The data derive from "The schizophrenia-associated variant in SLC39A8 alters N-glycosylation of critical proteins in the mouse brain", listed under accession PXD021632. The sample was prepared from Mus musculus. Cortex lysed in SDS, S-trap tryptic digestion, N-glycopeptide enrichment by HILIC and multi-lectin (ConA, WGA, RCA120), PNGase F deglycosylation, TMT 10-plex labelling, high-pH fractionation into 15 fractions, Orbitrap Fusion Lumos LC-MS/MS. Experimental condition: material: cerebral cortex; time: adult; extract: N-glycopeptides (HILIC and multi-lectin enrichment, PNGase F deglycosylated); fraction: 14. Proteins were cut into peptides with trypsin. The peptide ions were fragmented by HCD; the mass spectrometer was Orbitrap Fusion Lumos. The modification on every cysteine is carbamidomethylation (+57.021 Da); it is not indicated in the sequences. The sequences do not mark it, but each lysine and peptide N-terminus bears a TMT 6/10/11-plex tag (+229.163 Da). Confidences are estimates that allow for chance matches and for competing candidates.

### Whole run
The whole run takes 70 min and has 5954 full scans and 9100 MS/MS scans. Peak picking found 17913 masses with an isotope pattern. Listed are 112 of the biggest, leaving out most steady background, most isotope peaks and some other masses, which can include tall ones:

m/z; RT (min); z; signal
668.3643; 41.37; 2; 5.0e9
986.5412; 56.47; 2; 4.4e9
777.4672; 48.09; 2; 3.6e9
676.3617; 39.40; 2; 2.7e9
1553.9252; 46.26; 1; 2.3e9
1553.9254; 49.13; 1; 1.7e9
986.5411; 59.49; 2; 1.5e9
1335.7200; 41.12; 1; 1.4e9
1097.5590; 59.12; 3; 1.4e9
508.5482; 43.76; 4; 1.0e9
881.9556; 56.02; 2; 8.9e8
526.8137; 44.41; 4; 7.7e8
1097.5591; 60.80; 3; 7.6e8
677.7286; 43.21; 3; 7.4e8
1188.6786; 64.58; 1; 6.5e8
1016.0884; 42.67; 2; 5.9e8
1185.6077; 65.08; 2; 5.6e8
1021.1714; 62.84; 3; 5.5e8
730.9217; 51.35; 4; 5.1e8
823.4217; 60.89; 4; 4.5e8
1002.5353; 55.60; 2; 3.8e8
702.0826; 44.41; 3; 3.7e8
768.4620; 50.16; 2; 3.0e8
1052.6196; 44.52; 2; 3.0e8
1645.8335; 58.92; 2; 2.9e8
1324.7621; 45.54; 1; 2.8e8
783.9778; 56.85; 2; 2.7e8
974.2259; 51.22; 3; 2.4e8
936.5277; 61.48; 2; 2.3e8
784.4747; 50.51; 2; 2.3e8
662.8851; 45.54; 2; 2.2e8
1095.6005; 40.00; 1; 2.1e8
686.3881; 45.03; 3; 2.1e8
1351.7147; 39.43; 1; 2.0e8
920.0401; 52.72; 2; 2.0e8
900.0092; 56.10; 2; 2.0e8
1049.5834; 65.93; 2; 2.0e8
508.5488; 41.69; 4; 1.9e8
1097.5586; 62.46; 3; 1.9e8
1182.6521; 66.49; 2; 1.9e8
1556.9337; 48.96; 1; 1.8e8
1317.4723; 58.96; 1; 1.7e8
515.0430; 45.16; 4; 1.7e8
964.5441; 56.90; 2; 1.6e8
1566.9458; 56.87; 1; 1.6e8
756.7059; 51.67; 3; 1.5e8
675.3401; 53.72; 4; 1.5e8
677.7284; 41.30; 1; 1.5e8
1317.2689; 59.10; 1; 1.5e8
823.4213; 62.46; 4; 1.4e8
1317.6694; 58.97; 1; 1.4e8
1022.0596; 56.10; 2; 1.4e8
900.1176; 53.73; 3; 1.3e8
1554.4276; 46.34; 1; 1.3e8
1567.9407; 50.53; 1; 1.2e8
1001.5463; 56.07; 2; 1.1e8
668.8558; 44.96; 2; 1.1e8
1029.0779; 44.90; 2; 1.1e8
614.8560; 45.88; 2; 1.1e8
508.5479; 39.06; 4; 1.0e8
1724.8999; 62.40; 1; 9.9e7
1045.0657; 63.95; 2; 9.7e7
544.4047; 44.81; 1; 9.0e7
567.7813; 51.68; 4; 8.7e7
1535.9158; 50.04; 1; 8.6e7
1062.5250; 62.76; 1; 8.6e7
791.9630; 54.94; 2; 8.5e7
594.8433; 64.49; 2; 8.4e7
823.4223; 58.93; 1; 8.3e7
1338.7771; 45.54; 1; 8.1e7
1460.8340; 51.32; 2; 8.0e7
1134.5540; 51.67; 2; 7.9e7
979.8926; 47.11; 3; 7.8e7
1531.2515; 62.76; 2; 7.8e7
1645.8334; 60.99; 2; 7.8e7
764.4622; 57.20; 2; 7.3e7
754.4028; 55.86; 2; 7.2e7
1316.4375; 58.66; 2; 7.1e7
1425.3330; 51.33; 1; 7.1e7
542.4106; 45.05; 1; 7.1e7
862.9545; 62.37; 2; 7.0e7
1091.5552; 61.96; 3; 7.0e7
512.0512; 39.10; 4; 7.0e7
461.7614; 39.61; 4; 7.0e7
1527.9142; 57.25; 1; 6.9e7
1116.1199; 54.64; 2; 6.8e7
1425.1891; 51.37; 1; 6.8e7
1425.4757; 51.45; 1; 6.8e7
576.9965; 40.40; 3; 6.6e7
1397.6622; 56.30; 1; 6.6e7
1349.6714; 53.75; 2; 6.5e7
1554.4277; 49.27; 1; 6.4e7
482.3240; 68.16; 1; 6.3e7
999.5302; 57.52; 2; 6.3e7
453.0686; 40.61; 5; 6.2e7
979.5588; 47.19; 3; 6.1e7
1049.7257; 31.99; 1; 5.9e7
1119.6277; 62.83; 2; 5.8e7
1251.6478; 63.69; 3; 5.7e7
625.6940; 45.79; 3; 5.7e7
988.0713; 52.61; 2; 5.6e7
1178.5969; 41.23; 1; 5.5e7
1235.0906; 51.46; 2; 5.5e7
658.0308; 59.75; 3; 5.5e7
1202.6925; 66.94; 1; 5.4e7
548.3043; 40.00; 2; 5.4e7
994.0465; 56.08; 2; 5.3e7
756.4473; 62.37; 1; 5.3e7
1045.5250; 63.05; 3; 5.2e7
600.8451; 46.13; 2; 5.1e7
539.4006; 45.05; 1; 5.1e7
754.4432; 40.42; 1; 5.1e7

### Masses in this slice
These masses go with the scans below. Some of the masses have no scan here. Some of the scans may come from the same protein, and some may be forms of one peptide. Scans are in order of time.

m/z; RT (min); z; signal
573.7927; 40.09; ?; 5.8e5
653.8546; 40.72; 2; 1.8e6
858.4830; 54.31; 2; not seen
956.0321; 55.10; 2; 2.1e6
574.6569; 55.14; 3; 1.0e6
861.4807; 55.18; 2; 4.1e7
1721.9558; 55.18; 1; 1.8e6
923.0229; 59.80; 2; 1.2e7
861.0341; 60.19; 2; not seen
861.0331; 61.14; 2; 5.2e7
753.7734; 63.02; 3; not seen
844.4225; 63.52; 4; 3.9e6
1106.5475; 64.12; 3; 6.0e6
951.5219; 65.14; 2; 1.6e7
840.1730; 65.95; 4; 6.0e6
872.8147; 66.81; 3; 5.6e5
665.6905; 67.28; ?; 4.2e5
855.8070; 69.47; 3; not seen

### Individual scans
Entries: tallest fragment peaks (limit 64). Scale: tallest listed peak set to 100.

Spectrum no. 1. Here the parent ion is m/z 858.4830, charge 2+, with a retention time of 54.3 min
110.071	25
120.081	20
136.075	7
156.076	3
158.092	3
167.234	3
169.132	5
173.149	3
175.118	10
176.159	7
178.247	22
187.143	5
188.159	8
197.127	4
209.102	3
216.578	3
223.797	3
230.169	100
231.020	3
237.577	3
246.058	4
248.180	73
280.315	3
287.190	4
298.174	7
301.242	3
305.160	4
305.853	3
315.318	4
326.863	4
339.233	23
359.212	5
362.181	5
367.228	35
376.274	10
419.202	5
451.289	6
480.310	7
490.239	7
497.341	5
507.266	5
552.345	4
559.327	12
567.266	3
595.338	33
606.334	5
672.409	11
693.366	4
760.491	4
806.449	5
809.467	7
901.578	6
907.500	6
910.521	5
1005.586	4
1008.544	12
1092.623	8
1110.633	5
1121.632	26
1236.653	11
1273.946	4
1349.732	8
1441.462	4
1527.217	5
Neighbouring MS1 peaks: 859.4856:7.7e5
Assigned peaks: y1 (175.12) | y5 (507.27) | y6 (606.33) | y7 (693.37) | y8 (806.45) | y9 (907.50) | y10 (1008.54) | y11 (1121.63) | y12 (1236.65) | y13 (1349.73) | b1 (367.23) | b2 (480.31) | b3 (595.34) | b5 (809.47) | b6 (910.52) | b8 (1110.63) | y1-17 (158.09) | y2-17 (305.16) | y3-17 (362.18) | y4-17 (419.20) | y5-17 (490.24) | b7-18 (1005.59) | b8-18 (1092.62) | a1 (339.23) | immonium H (110.07) | immonium F (120.08) | tag ion (230.17)
Match: HIN[+0.9840]LTTLSVAGGFR
ID confidence: 99%

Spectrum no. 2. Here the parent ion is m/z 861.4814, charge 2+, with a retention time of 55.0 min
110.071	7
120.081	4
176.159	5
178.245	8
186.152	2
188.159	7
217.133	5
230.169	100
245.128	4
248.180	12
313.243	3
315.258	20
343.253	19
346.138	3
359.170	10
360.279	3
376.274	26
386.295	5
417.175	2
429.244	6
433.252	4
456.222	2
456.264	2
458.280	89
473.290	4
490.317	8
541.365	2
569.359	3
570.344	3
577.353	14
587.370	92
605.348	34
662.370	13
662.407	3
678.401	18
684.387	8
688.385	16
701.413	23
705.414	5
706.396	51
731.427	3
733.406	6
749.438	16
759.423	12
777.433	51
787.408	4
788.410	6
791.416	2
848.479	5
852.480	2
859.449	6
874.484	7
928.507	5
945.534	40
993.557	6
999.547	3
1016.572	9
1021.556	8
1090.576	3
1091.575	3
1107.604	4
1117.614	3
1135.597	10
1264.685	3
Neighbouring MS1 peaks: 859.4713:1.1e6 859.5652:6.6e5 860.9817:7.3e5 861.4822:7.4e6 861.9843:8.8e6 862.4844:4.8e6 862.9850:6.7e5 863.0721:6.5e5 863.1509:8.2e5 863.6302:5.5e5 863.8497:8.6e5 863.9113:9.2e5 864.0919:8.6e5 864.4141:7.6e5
Assigned peaks: y1 (376.27) | y2 (490.32) | y3 (587.37) | y4 (701.41) | y5 (848.48) | y6 (945.53) | y7 (1016.57) | y8 (1117.61) | y9 (1264.69) | b1 (343.25) | b2 (458.28) | b3 (605.35) | b4 (706.40) | b5 (777.43) | b6 (874.48) | b7 (1021.56) | b8 (1135.60) | y3-18 (569.36) | y3-17 (570.34) | y4-17 (684.39) | y6-17 (928.51) | y7-17 (999.55) | b4-18 (688.39) | b5-18 (759.42) | a1 (315.26) | a3 (577.35) | a4 (678.40) | a5 (749.44) | a7 (993.56) | a8 (1107.60) | prec-18(2+) (852.48) | internal PF-28 (217.13) | internal PF (245.13) | internal PFN (359.17) | internal PFNP (456.22) | immonium F (120.08) | tag ion (230.17)
Match: IN[+0.9840]FTAPFNPNK
ID confidence: 99%

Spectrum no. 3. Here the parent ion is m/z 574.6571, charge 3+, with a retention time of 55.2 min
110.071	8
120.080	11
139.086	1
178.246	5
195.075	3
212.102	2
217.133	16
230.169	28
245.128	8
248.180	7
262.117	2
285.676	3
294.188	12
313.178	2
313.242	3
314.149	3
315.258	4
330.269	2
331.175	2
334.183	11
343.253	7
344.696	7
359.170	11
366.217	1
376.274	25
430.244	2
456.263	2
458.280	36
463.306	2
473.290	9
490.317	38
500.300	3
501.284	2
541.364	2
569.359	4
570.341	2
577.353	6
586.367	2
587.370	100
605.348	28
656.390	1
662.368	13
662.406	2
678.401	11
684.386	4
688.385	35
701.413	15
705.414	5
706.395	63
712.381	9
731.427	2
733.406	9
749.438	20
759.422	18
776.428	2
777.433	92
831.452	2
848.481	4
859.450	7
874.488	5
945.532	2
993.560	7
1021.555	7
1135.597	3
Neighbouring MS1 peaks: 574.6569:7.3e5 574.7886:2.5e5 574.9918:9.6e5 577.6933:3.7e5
The same neutral mass as scan 2, in a different charge state and at about the same time. The peaks in common include scan 2's b7, b8, y1, y2, y3, y4, y5 and y6.
Assigned peaks: y1 (376.27) | y2 (490.32) | y3 (587.37) | y3(2+) (294.19) | y4 (701.41) | y5 (848.48) | y6 (945.53) | b1 (343.25) | b2 (458.28) | b3 (605.35) | b4 (706.40) | b5 (777.43) | b6 (874.49) | b7 (1021.56) | b8 (1135.60) | y3-18 (569.36) | y3-17 (570.34) | y3-17(2+) (285.68) | y4-17 (684.39) | y5-17 (831.45) | b4-18 (688.39) | b5-18 (759.42) | a1 (315.26) | a3 (577.35) | a4 (678.40) | a5 (749.44) | a7 (993.56) | internal NP (212.10) | internal PF-28 (217.13) | internal PF (245.13) | internal FN (262.12) | internal PFN (359.17) | immonium F (120.08) | tag ion (230.17)
Match: IN[+0.9840]FTAPFNPNK
ID confidence: 99%

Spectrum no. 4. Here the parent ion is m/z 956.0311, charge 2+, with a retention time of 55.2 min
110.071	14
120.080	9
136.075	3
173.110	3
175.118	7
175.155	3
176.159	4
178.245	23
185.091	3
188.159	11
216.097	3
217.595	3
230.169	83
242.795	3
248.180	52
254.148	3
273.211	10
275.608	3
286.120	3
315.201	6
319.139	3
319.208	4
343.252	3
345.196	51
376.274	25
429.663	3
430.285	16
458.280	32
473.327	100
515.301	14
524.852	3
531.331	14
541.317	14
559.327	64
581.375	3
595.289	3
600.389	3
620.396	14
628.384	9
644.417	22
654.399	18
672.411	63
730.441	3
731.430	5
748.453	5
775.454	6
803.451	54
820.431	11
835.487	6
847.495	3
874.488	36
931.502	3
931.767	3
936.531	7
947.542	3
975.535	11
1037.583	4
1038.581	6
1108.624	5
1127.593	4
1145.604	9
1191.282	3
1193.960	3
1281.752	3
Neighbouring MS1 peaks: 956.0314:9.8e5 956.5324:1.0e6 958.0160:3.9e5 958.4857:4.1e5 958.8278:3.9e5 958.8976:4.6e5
Assigned peaks: y1 (376.27) | y2 (473.33) | y3 (620.40) | y4 (748.45) | y5 (835.49) | y6 (936.53) | y7 (1037.58) | y8 (1108.62) | b1 (345.20) | b2 (458.28) | b3 (559.33) | b4 (672.41) | b5 (803.45) | b6 (874.49) | b7 (975.54) | y4-18 (730.44) | y4-17 (731.43) | b3-18 (541.32) | b4-18 (654.40) | b9-18 (1145.60) | a2 (430.29) | a3 (531.33) | a4 (644.42) | a5 (775.45) | a7 (947.54) | internal SQ (216.10) | immonium F (120.08) | tag ion (230.17)
Match: N[+0.9840]LTLMATTSQFPK
ID confidence: 99%

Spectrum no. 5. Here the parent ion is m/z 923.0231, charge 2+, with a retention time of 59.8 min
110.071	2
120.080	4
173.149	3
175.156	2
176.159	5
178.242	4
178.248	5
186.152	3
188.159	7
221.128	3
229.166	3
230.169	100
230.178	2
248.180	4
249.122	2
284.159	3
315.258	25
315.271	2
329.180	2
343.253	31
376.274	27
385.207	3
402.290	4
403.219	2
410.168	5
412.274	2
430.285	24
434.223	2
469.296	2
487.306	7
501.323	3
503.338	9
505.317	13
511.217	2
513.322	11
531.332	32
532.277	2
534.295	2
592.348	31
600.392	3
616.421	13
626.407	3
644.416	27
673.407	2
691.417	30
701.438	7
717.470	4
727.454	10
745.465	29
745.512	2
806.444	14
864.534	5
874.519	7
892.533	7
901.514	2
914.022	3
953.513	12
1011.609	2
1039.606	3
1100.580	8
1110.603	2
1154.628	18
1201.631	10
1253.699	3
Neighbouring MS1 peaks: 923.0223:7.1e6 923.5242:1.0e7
Assigned peaks: y1 (376.27) | y2 (505.32) | y3 (592.35) | y4 (691.42) | y5 (806.44) | y6 (953.51) | y7 (1100.58) | y8 (1201.63) | b1 (343.25) | b2 (430.29) | b3 (531.33) | b4 (644.42) | b5 (745.47) | b6 (892.53) | b7 (1039.61) | b8 (1154.63) | b9 (1253.70) | y2-18 (487.31) | y4-18 (673.41) | b2-18 (412.27) | b3-18 (513.32) | b4-18 (626.41) | b5-18 (727.45) | b6-18 (874.52) | a1 (315.26) | a2 (402.29) | a3 (503.34) | a4 (616.42) | a5 (717.47) | a6 (864.53) | a7 (1011.61) | prec-18(2+) (914.02) | internal TF-28 (221.13) | internal TF (249.12) | internal STLT (403.22) | internal FFN[+0.9840] (410.17) | internal TFFN[+0.9840] (511.22) | immonium F (120.08) | tag ion (230.17)
Match: ISTLTFFN[+0.9840]VSEK
ID confidence: 99%

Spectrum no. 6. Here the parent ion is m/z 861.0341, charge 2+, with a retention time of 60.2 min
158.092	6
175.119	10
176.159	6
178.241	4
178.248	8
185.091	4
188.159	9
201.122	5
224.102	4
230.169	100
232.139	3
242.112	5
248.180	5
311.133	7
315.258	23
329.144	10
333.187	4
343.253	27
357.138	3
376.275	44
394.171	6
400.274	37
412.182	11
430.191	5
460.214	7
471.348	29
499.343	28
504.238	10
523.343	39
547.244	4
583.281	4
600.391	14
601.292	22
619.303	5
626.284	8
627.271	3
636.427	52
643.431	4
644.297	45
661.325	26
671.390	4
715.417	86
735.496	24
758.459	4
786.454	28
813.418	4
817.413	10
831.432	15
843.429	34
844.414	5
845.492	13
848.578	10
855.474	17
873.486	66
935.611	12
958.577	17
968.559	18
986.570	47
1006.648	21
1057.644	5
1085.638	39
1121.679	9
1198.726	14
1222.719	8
Assigned peaks: y1 (376.28) | y2 (523.34) | y3 (636.43) | y4 (735.50) | y5 (848.58) | y6 (935.61) | y7 (1006.65) | y8 (1121.68) | y9 (1222.72) | b1 (343.25) | b2 (400.27) | b3 (499.34) | b4 (600.39) | b5 (715.42) | b6 (786.45) | b7 (873.49) | b8 (986.57) | b9 (1085.64) | b10 (1198.73) | b7-18 (855.47) | b8-18 (968.56) | a1 (315.26) | a3 (471.35) | a6 (758.46) | a7 (845.49) | a8 (958.58) | a9 (1057.64) | internal VT (201.12) | tag ion (230.17)
Match: LGVTN[+0.9840]ASLVLFK
ID confidence: 99%

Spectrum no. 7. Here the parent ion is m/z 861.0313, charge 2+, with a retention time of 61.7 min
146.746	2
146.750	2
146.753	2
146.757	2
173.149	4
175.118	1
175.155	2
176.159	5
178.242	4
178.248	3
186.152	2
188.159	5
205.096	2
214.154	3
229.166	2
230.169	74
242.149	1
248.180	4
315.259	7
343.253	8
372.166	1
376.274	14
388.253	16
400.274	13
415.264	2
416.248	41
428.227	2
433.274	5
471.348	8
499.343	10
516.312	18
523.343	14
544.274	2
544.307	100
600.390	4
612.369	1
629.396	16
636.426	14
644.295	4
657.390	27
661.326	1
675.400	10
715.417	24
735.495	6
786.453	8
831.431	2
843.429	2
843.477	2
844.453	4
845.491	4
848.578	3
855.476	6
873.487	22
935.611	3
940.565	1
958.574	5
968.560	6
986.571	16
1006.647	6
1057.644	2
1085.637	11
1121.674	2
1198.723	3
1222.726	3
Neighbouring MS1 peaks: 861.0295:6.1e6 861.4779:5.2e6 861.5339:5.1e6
Same precursor as scan 6, but 2 min later. Shared peaks include that scan's y2, y3, y4, y5, y6, y7, y8 and y9.
Assigned peaks: y1 (376.27) | y2 (523.34) | y3 (636.43) | y4 (735.50) | y5 (848.58) | y6 (935.61) | y7 (1006.65) | y8 (1121.67) | y9 (1222.73) | b1 (343.25) | b2 (400.27) | b3 (499.34) | b4 (600.39) | b5 (715.42) | b6 (786.45) | b7 (873.49) | b8 (986.57) | b9 (1085.64) | b10 (1198.72) | b7-18 (855.48) | b8-18 (968.56) | a1 (315.26) | a3 (471.35) | a7 (845.49) | a8 (958.57) | a9 (1057.64) | tag ion (230.17)
Match: LGVTN[+0.9840]ASLVLFK
ID confidence: 99%

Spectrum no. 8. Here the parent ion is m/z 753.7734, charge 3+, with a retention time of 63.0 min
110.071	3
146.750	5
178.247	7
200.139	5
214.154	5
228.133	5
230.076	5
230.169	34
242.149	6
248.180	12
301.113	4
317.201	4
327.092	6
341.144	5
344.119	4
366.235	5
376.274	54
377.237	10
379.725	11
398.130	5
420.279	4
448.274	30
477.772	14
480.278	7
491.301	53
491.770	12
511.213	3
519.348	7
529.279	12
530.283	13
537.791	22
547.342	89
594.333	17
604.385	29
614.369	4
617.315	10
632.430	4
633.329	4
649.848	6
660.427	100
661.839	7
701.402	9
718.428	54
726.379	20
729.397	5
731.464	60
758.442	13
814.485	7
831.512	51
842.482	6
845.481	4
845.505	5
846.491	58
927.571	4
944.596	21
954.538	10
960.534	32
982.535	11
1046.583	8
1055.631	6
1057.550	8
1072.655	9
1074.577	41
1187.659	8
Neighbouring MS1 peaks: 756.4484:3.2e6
Assigned peaks: y1 (376.27) | y2 (491.30) | y3 (604.39) | y4 (718.43) | y5 (831.51) | y6 (944.60) | y7 (1072.66) | b1 (377.24) | b2 (448.27) | b3 (547.34) | b4 (660.43) | b5 (731.46) | b6 (846.49) | b7 (960.53) | b8 (1074.58) | b9 (1187.66) | y4-17 (701.40) | y5-17 (814.49) | y6-17 (927.57) | y7-17 (1055.63) | b8-17 (1057.55) | a2 (420.28) | a3 (519.35) | a4 (632.43) | a8 (1046.58) | internal NL-28 (200.14) | internal LQ-28 (214.15) | internal NL (228.13) | internal N[+0.9840]N (230.08) | internal LQ (242.15) | internal AN[+0.9840]N (301.11) | internal N[+0.9840]NN (344.12) | tag ion (230.17)
Match: FAVLAN[+0.9840]NNLQILNIN[+0.9840]K
ID confidence: 80%
Other possibilities: FAVLANN[+0.9840]NLQILNIN[+0.9840]K (prob. 15%)

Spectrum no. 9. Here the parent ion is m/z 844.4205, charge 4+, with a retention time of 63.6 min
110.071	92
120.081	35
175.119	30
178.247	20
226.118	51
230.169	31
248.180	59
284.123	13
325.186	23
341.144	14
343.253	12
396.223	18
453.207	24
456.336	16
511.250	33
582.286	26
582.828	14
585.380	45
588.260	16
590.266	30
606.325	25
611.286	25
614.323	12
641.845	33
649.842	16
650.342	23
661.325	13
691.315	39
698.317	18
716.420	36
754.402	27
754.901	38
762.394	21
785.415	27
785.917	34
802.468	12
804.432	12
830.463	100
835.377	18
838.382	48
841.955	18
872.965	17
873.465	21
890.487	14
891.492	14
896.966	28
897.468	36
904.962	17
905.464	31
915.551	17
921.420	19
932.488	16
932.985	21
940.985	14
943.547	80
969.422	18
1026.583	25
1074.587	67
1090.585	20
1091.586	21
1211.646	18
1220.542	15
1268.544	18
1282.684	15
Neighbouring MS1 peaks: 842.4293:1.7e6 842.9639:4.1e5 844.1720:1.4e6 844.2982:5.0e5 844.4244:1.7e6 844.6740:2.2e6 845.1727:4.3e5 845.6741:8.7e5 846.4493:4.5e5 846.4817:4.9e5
Assigned peaks: y1 (175.12) | y3 (453.21) | y4 (590.27) | y5 (691.32) | y6 (838.38) | b1 (343.25) | b2 (456.34) | b3 (585.38) | b4 (716.42) | b5 (830.46) | b6 (943.55) | b7 (1074.59) | b8 (1211.65) | b8(2+) (606.33) | b9 (1282.68) | b9(2+) (641.85) | b11(2+) (754.40) | b14(2+) (896.97) | b15(2+) (932.49) | y7-64 (921.42) | y10-64 (1220.54) | a5 (802.47) | a6 (915.55) | internal PQ (226.12) | internal PQV (325.19) | internal APQV (396.22) | internal PQVAD (511.25) | internal PQVADA (582.29) | immonium H (110.07) | immonium F (120.08) | tag ion (230.17) | b11(2+) iso1 (754.90) | b14(2+) iso1 (897.47) | b15(2+) iso1 (932.99)
Match: LLEMNLMHAPQVADAILGNQM[+15.9949]FTHYDR with an M+1 precursor
ID confidence: 75%
Other possibilities: LLEMNLMHAPQ[+0.9840]VADAILGNQM[+15.9949]FTHYDR (prob. 5%); another sequence or form (prob. 20%)

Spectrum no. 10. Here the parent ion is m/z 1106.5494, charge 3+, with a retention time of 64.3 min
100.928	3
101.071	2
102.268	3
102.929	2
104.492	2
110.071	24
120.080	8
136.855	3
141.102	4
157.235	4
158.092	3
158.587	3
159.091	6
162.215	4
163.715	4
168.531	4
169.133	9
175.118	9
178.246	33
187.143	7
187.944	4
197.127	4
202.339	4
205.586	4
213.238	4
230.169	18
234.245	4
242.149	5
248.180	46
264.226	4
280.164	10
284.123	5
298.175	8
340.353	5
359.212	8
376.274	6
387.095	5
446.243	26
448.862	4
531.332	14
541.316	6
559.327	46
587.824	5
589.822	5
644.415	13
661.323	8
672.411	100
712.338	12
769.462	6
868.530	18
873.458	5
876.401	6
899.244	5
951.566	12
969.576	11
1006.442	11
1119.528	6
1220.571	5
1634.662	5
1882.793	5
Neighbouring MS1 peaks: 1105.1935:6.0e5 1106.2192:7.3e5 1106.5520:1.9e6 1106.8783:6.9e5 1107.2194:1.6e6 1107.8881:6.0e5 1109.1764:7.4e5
Assigned peaks: y1 (175.12) | y5 (712.34) | y7 (1006.44) | y8 (1119.53) | y9 (1220.57) | b1 (359.21) | b2 (446.24) | b3 (559.33) | b4 (672.41) | b5 (769.46) | b6 (868.53) | b7 (969.58) | y1-17 (158.09) | b3-18 (541.32) | b7-18 (951.57) | a3 (531.33) | a4 (644.42) | internal PV-28 (169.13) | internal PV (197.13) | internal LQ (242.15) | internal PVT-18 (280.16) | internal PVT (298.18) | immonium Q (101.07) | immonium H (110.07) | immonium W (159.09) | tag ion (230.17)
Match: ESLLPVTLQCN[+0.9840]LTSSSHTLMYSYWTR
ID confidence: 40%
Other possibilities: ESLLPVTLQCNLTSSSHTLMYSYWTR with an M+1 precursor (prob. 40%); ESLLPVTLQ[+0.9840]CNLTSSSHTLMYSYWTR (prob. 10%)

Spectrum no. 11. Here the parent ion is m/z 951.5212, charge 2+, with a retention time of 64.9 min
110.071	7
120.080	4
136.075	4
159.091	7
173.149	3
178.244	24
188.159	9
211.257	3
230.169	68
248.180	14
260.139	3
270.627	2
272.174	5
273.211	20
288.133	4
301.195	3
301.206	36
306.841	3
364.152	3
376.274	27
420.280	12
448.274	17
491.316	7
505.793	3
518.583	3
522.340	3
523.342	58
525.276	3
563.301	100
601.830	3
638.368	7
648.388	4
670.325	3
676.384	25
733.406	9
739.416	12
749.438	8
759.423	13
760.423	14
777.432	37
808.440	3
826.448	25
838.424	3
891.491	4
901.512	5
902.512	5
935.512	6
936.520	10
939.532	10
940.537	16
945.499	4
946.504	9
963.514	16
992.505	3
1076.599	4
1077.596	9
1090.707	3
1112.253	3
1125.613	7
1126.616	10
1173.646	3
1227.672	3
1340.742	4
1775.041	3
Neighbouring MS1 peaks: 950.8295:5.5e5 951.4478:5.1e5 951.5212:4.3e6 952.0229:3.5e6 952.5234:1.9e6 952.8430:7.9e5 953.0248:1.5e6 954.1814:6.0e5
Assigned peaks: y1 (376.27) | y2 (523.34) | y3 (638.37) | y4 (739.42) | y5 (826.45) | y6 (939.53) | y7 (1125.61) | b1 (301.21) | b2 (448.27) | b3 (563.30) | b4 (676.38) | b5 (777.43) | b6 (963.51) | b7 (1076.60) | y5-18 (808.44) | b5-18 (759.42) | b6-18 (945.50) | a1 (273.21) | a2 (420.28) | a4 (648.39) | a5 (749.44) | a6 (935.51) | internal TW-28 (260.14) | internal TW (288.13) | internal TDF (364.15) | immonium F (120.08) | immonium W (159.09) | tag ion (230.17) | y7 iso1 (1126.62)
Match: AFN[+0.9840]LTWISTDFK
ID confidence: 99%

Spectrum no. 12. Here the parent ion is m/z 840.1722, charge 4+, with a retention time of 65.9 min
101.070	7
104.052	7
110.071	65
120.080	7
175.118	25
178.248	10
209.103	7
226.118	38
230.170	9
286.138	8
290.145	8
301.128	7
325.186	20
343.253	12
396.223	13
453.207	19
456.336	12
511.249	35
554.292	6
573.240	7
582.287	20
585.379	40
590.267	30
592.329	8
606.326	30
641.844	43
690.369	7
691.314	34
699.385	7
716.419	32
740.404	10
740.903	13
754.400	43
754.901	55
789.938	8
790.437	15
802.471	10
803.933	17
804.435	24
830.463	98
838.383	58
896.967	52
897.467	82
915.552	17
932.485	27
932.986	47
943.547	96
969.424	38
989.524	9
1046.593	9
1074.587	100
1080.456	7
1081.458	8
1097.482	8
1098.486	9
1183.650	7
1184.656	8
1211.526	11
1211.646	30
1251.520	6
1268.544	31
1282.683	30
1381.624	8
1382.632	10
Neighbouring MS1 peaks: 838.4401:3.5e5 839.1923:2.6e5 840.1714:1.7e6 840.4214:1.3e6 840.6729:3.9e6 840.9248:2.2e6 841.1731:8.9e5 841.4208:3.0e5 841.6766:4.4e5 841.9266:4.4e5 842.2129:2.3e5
Assigned peaks: y1 (175.12) | y2 (290.15) | y3 (453.21) | y4 (590.27) | y5 (691.31) | y6 (838.38) | y7 (969.42) | y8 (1097.48) | y9 (1211.53) | y10 (1268.54) | y11 (1381.62) | b1 (343.25) | b2 (456.34) | b3 (585.38) | b4 (716.42) | b5 (830.46) | b6 (943.55) | b7 (1074.59) | b8 (1211.65) | b8(2+) (606.33) | b9 (1282.68) | b9(2+) (641.84) | b10(2+) (690.37) | b11(2+) (754.40) | b12(2+) (803.93) | b14(2+) (896.97) | b15(2+) (932.49) | y4-17 (573.24) | y8-17 (1080.46) | y10-17 (1251.52) | a5 (802.47) | a6 (915.55) | a7 (1046.59) | a8 (1183.65) | internal HA (209.10) | internal PQ (226.12) | internal VAD (286.14) | internal HY (301.13) | internal PQV (325.19) | internal APQV (396.22) | internal PQVAD (511.25) | internal PQVADA (582.29) | immonium Q (101.07) | immonium M (104.05) | immonium H (110.07) | immonium F (120.08) | tag ion (230.17) | b11(2+) iso1 (754.90) | b12(2+) iso1 (804.44) | b14(2+) iso1 (897.47) | b15(2+) iso1 (932.99) | y8-17 iso1 (1081.46) | y8 iso1 (1098.49) | a8 iso1 (1184.66) | y11 iso1 (1382.63)
Match: LLEMNLMHAPQVADAILGNQMFTHYDR
ID confidence: 99%

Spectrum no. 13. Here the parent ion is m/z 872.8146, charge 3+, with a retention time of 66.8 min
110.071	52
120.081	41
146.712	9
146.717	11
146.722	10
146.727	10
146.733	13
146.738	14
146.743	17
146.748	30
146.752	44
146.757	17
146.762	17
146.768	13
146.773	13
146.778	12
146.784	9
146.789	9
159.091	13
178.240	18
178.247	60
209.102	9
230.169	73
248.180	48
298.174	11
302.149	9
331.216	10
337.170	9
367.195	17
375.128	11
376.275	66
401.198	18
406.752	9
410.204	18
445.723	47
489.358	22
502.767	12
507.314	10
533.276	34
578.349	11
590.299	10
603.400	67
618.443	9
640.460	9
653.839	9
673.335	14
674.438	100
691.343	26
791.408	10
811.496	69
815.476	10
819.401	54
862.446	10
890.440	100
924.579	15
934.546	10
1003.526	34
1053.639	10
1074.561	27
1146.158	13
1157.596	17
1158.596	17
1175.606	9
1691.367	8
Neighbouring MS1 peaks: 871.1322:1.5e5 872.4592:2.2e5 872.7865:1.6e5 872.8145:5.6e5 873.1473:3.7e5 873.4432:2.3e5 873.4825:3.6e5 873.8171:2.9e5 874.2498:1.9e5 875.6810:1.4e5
Assigned peaks: y1 (376.28) | y2 (489.36) | y3 (603.40) | y4 (674.44) | y5 (811.50) | y6 (924.58) | b1 (331.22) | b3 (533.28) | b4 (590.30) | b5 (691.34) | b6 (819.40) | b7 (890.44) | b8 (1003.53) | b9 (1074.56) | b10 (1175.61) | b5-18 (673.34) | b10-18 (1157.60) | a6 (791.41) | a7 (862.45) | internal HA (209.10) | immonium H (110.07) | immonium F (120.08) | tag ion (230.17) | b10-18 iso1 (1158.60)
Match: TSN[+0.9840]GTQALATFIEQLHANIK
ID confidence: 98%

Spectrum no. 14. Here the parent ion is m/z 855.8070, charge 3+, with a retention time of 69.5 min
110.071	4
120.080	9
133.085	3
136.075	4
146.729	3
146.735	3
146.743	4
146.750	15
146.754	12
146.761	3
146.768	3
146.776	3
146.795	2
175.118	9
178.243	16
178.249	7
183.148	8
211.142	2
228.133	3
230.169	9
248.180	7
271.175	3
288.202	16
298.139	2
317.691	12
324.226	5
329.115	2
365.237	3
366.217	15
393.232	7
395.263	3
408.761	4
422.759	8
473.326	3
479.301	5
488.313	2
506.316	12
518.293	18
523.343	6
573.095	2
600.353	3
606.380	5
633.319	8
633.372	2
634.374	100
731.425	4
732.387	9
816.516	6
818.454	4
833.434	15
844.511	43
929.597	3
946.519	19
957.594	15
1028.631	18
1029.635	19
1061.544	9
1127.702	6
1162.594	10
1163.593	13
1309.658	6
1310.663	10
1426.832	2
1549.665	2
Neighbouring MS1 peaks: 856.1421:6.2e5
Assigned peaks: y1 (175.12) | y2 (288.20) | y4 (518.29) | y5 (633.32) | y6 (732.39) | y7 (833.43) | y8 (946.52) | y9 (1061.54) | y10 (1162.59) | y11 (1309.66) | b1 (393.23) | b2 (506.32) | b3 (634.37) | b4 (731.43) | b5 (844.51) | b6 (957.59) | b7 (1028.63) | b8 (1127.70) | y2-17 (271.18) | a1 (365.24) | a3 (606.38) | a5 (816.52) | a6 (929.60) | internal PL-28 (183.15) | internal PL (211.14) | internal VQ (228.13) | internal PLL (324.23) | internal PLLA (395.26) | immonium F (120.08) | immonium Y (136.08) | tag ion (230.17) | b7 iso1 (1029.64) | y10 iso1 (1163.59) | y11 iso1 (1310.66)
Match: YLQPLLAVQFTN[+0.9840]LTVDTEIR with an M+1 precursor
ID confidence: 90%

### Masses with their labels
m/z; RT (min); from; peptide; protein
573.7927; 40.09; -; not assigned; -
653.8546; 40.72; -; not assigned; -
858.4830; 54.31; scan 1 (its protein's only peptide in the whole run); HIN[+0.9840]LTTLSVAGGFR; Pgap1 (rests on one peptide)
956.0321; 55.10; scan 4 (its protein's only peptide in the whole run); N[+0.9840]LTLMATTSQFPK; Acp2 (rests on one peptide)
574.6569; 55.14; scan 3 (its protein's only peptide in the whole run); IN[+0.9840]FTAPFNPNK; Grm3 (rests on one peptide)
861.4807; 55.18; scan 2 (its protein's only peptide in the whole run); IN[+0.9840]FTAPFNPNK; Grm3 (rests on one peptide)
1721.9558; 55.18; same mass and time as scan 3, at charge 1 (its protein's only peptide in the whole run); IN[+0.9840]FTAPFNPNK; Grm3 (rests on one peptide)
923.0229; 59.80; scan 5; ISTLTFFN[+0.9840]VSEK; Opcml
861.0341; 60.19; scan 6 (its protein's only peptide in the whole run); LGVTN[+0.9840]ASLVLFK; Lsamp (rests on one peptide)
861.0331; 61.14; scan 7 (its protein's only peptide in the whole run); LGVTN[+0.9840]ASLVLFK; Lsamp (rests on one peptide)
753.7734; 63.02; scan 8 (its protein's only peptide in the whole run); FAVLAN[+0.9840]NNLQILNIN[+0.9840]K (site uncertain); Ncam2 (rests on one peptide)
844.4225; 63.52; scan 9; LLEMNLMHAPQVADAILGNQM[+15.9949]FTHYDR with an M+1 precursor (modification uncertain); Cltc
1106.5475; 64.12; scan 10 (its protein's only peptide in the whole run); ESLLPVTLQCN[+0.9840]LTSSSHTLMYSYWTR (uncertain); Nptn (rests on one peptide)
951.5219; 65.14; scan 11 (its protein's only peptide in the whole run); AFN[+0.9840]LTWISTDFK; F3 (rests on one peptide)
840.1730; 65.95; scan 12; LLEMNLMHAPQVADAILGNQMFTHYDR; Cltc
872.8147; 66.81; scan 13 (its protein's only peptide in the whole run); TSN[+0.9840]GTQALATFIEQLHANIK; Lama1 (rests on one peptide)
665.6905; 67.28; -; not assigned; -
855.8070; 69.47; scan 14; YLQPLLAVQFTN[+0.9840]LTVDTEIR with an M+1 precursor; Atp1b1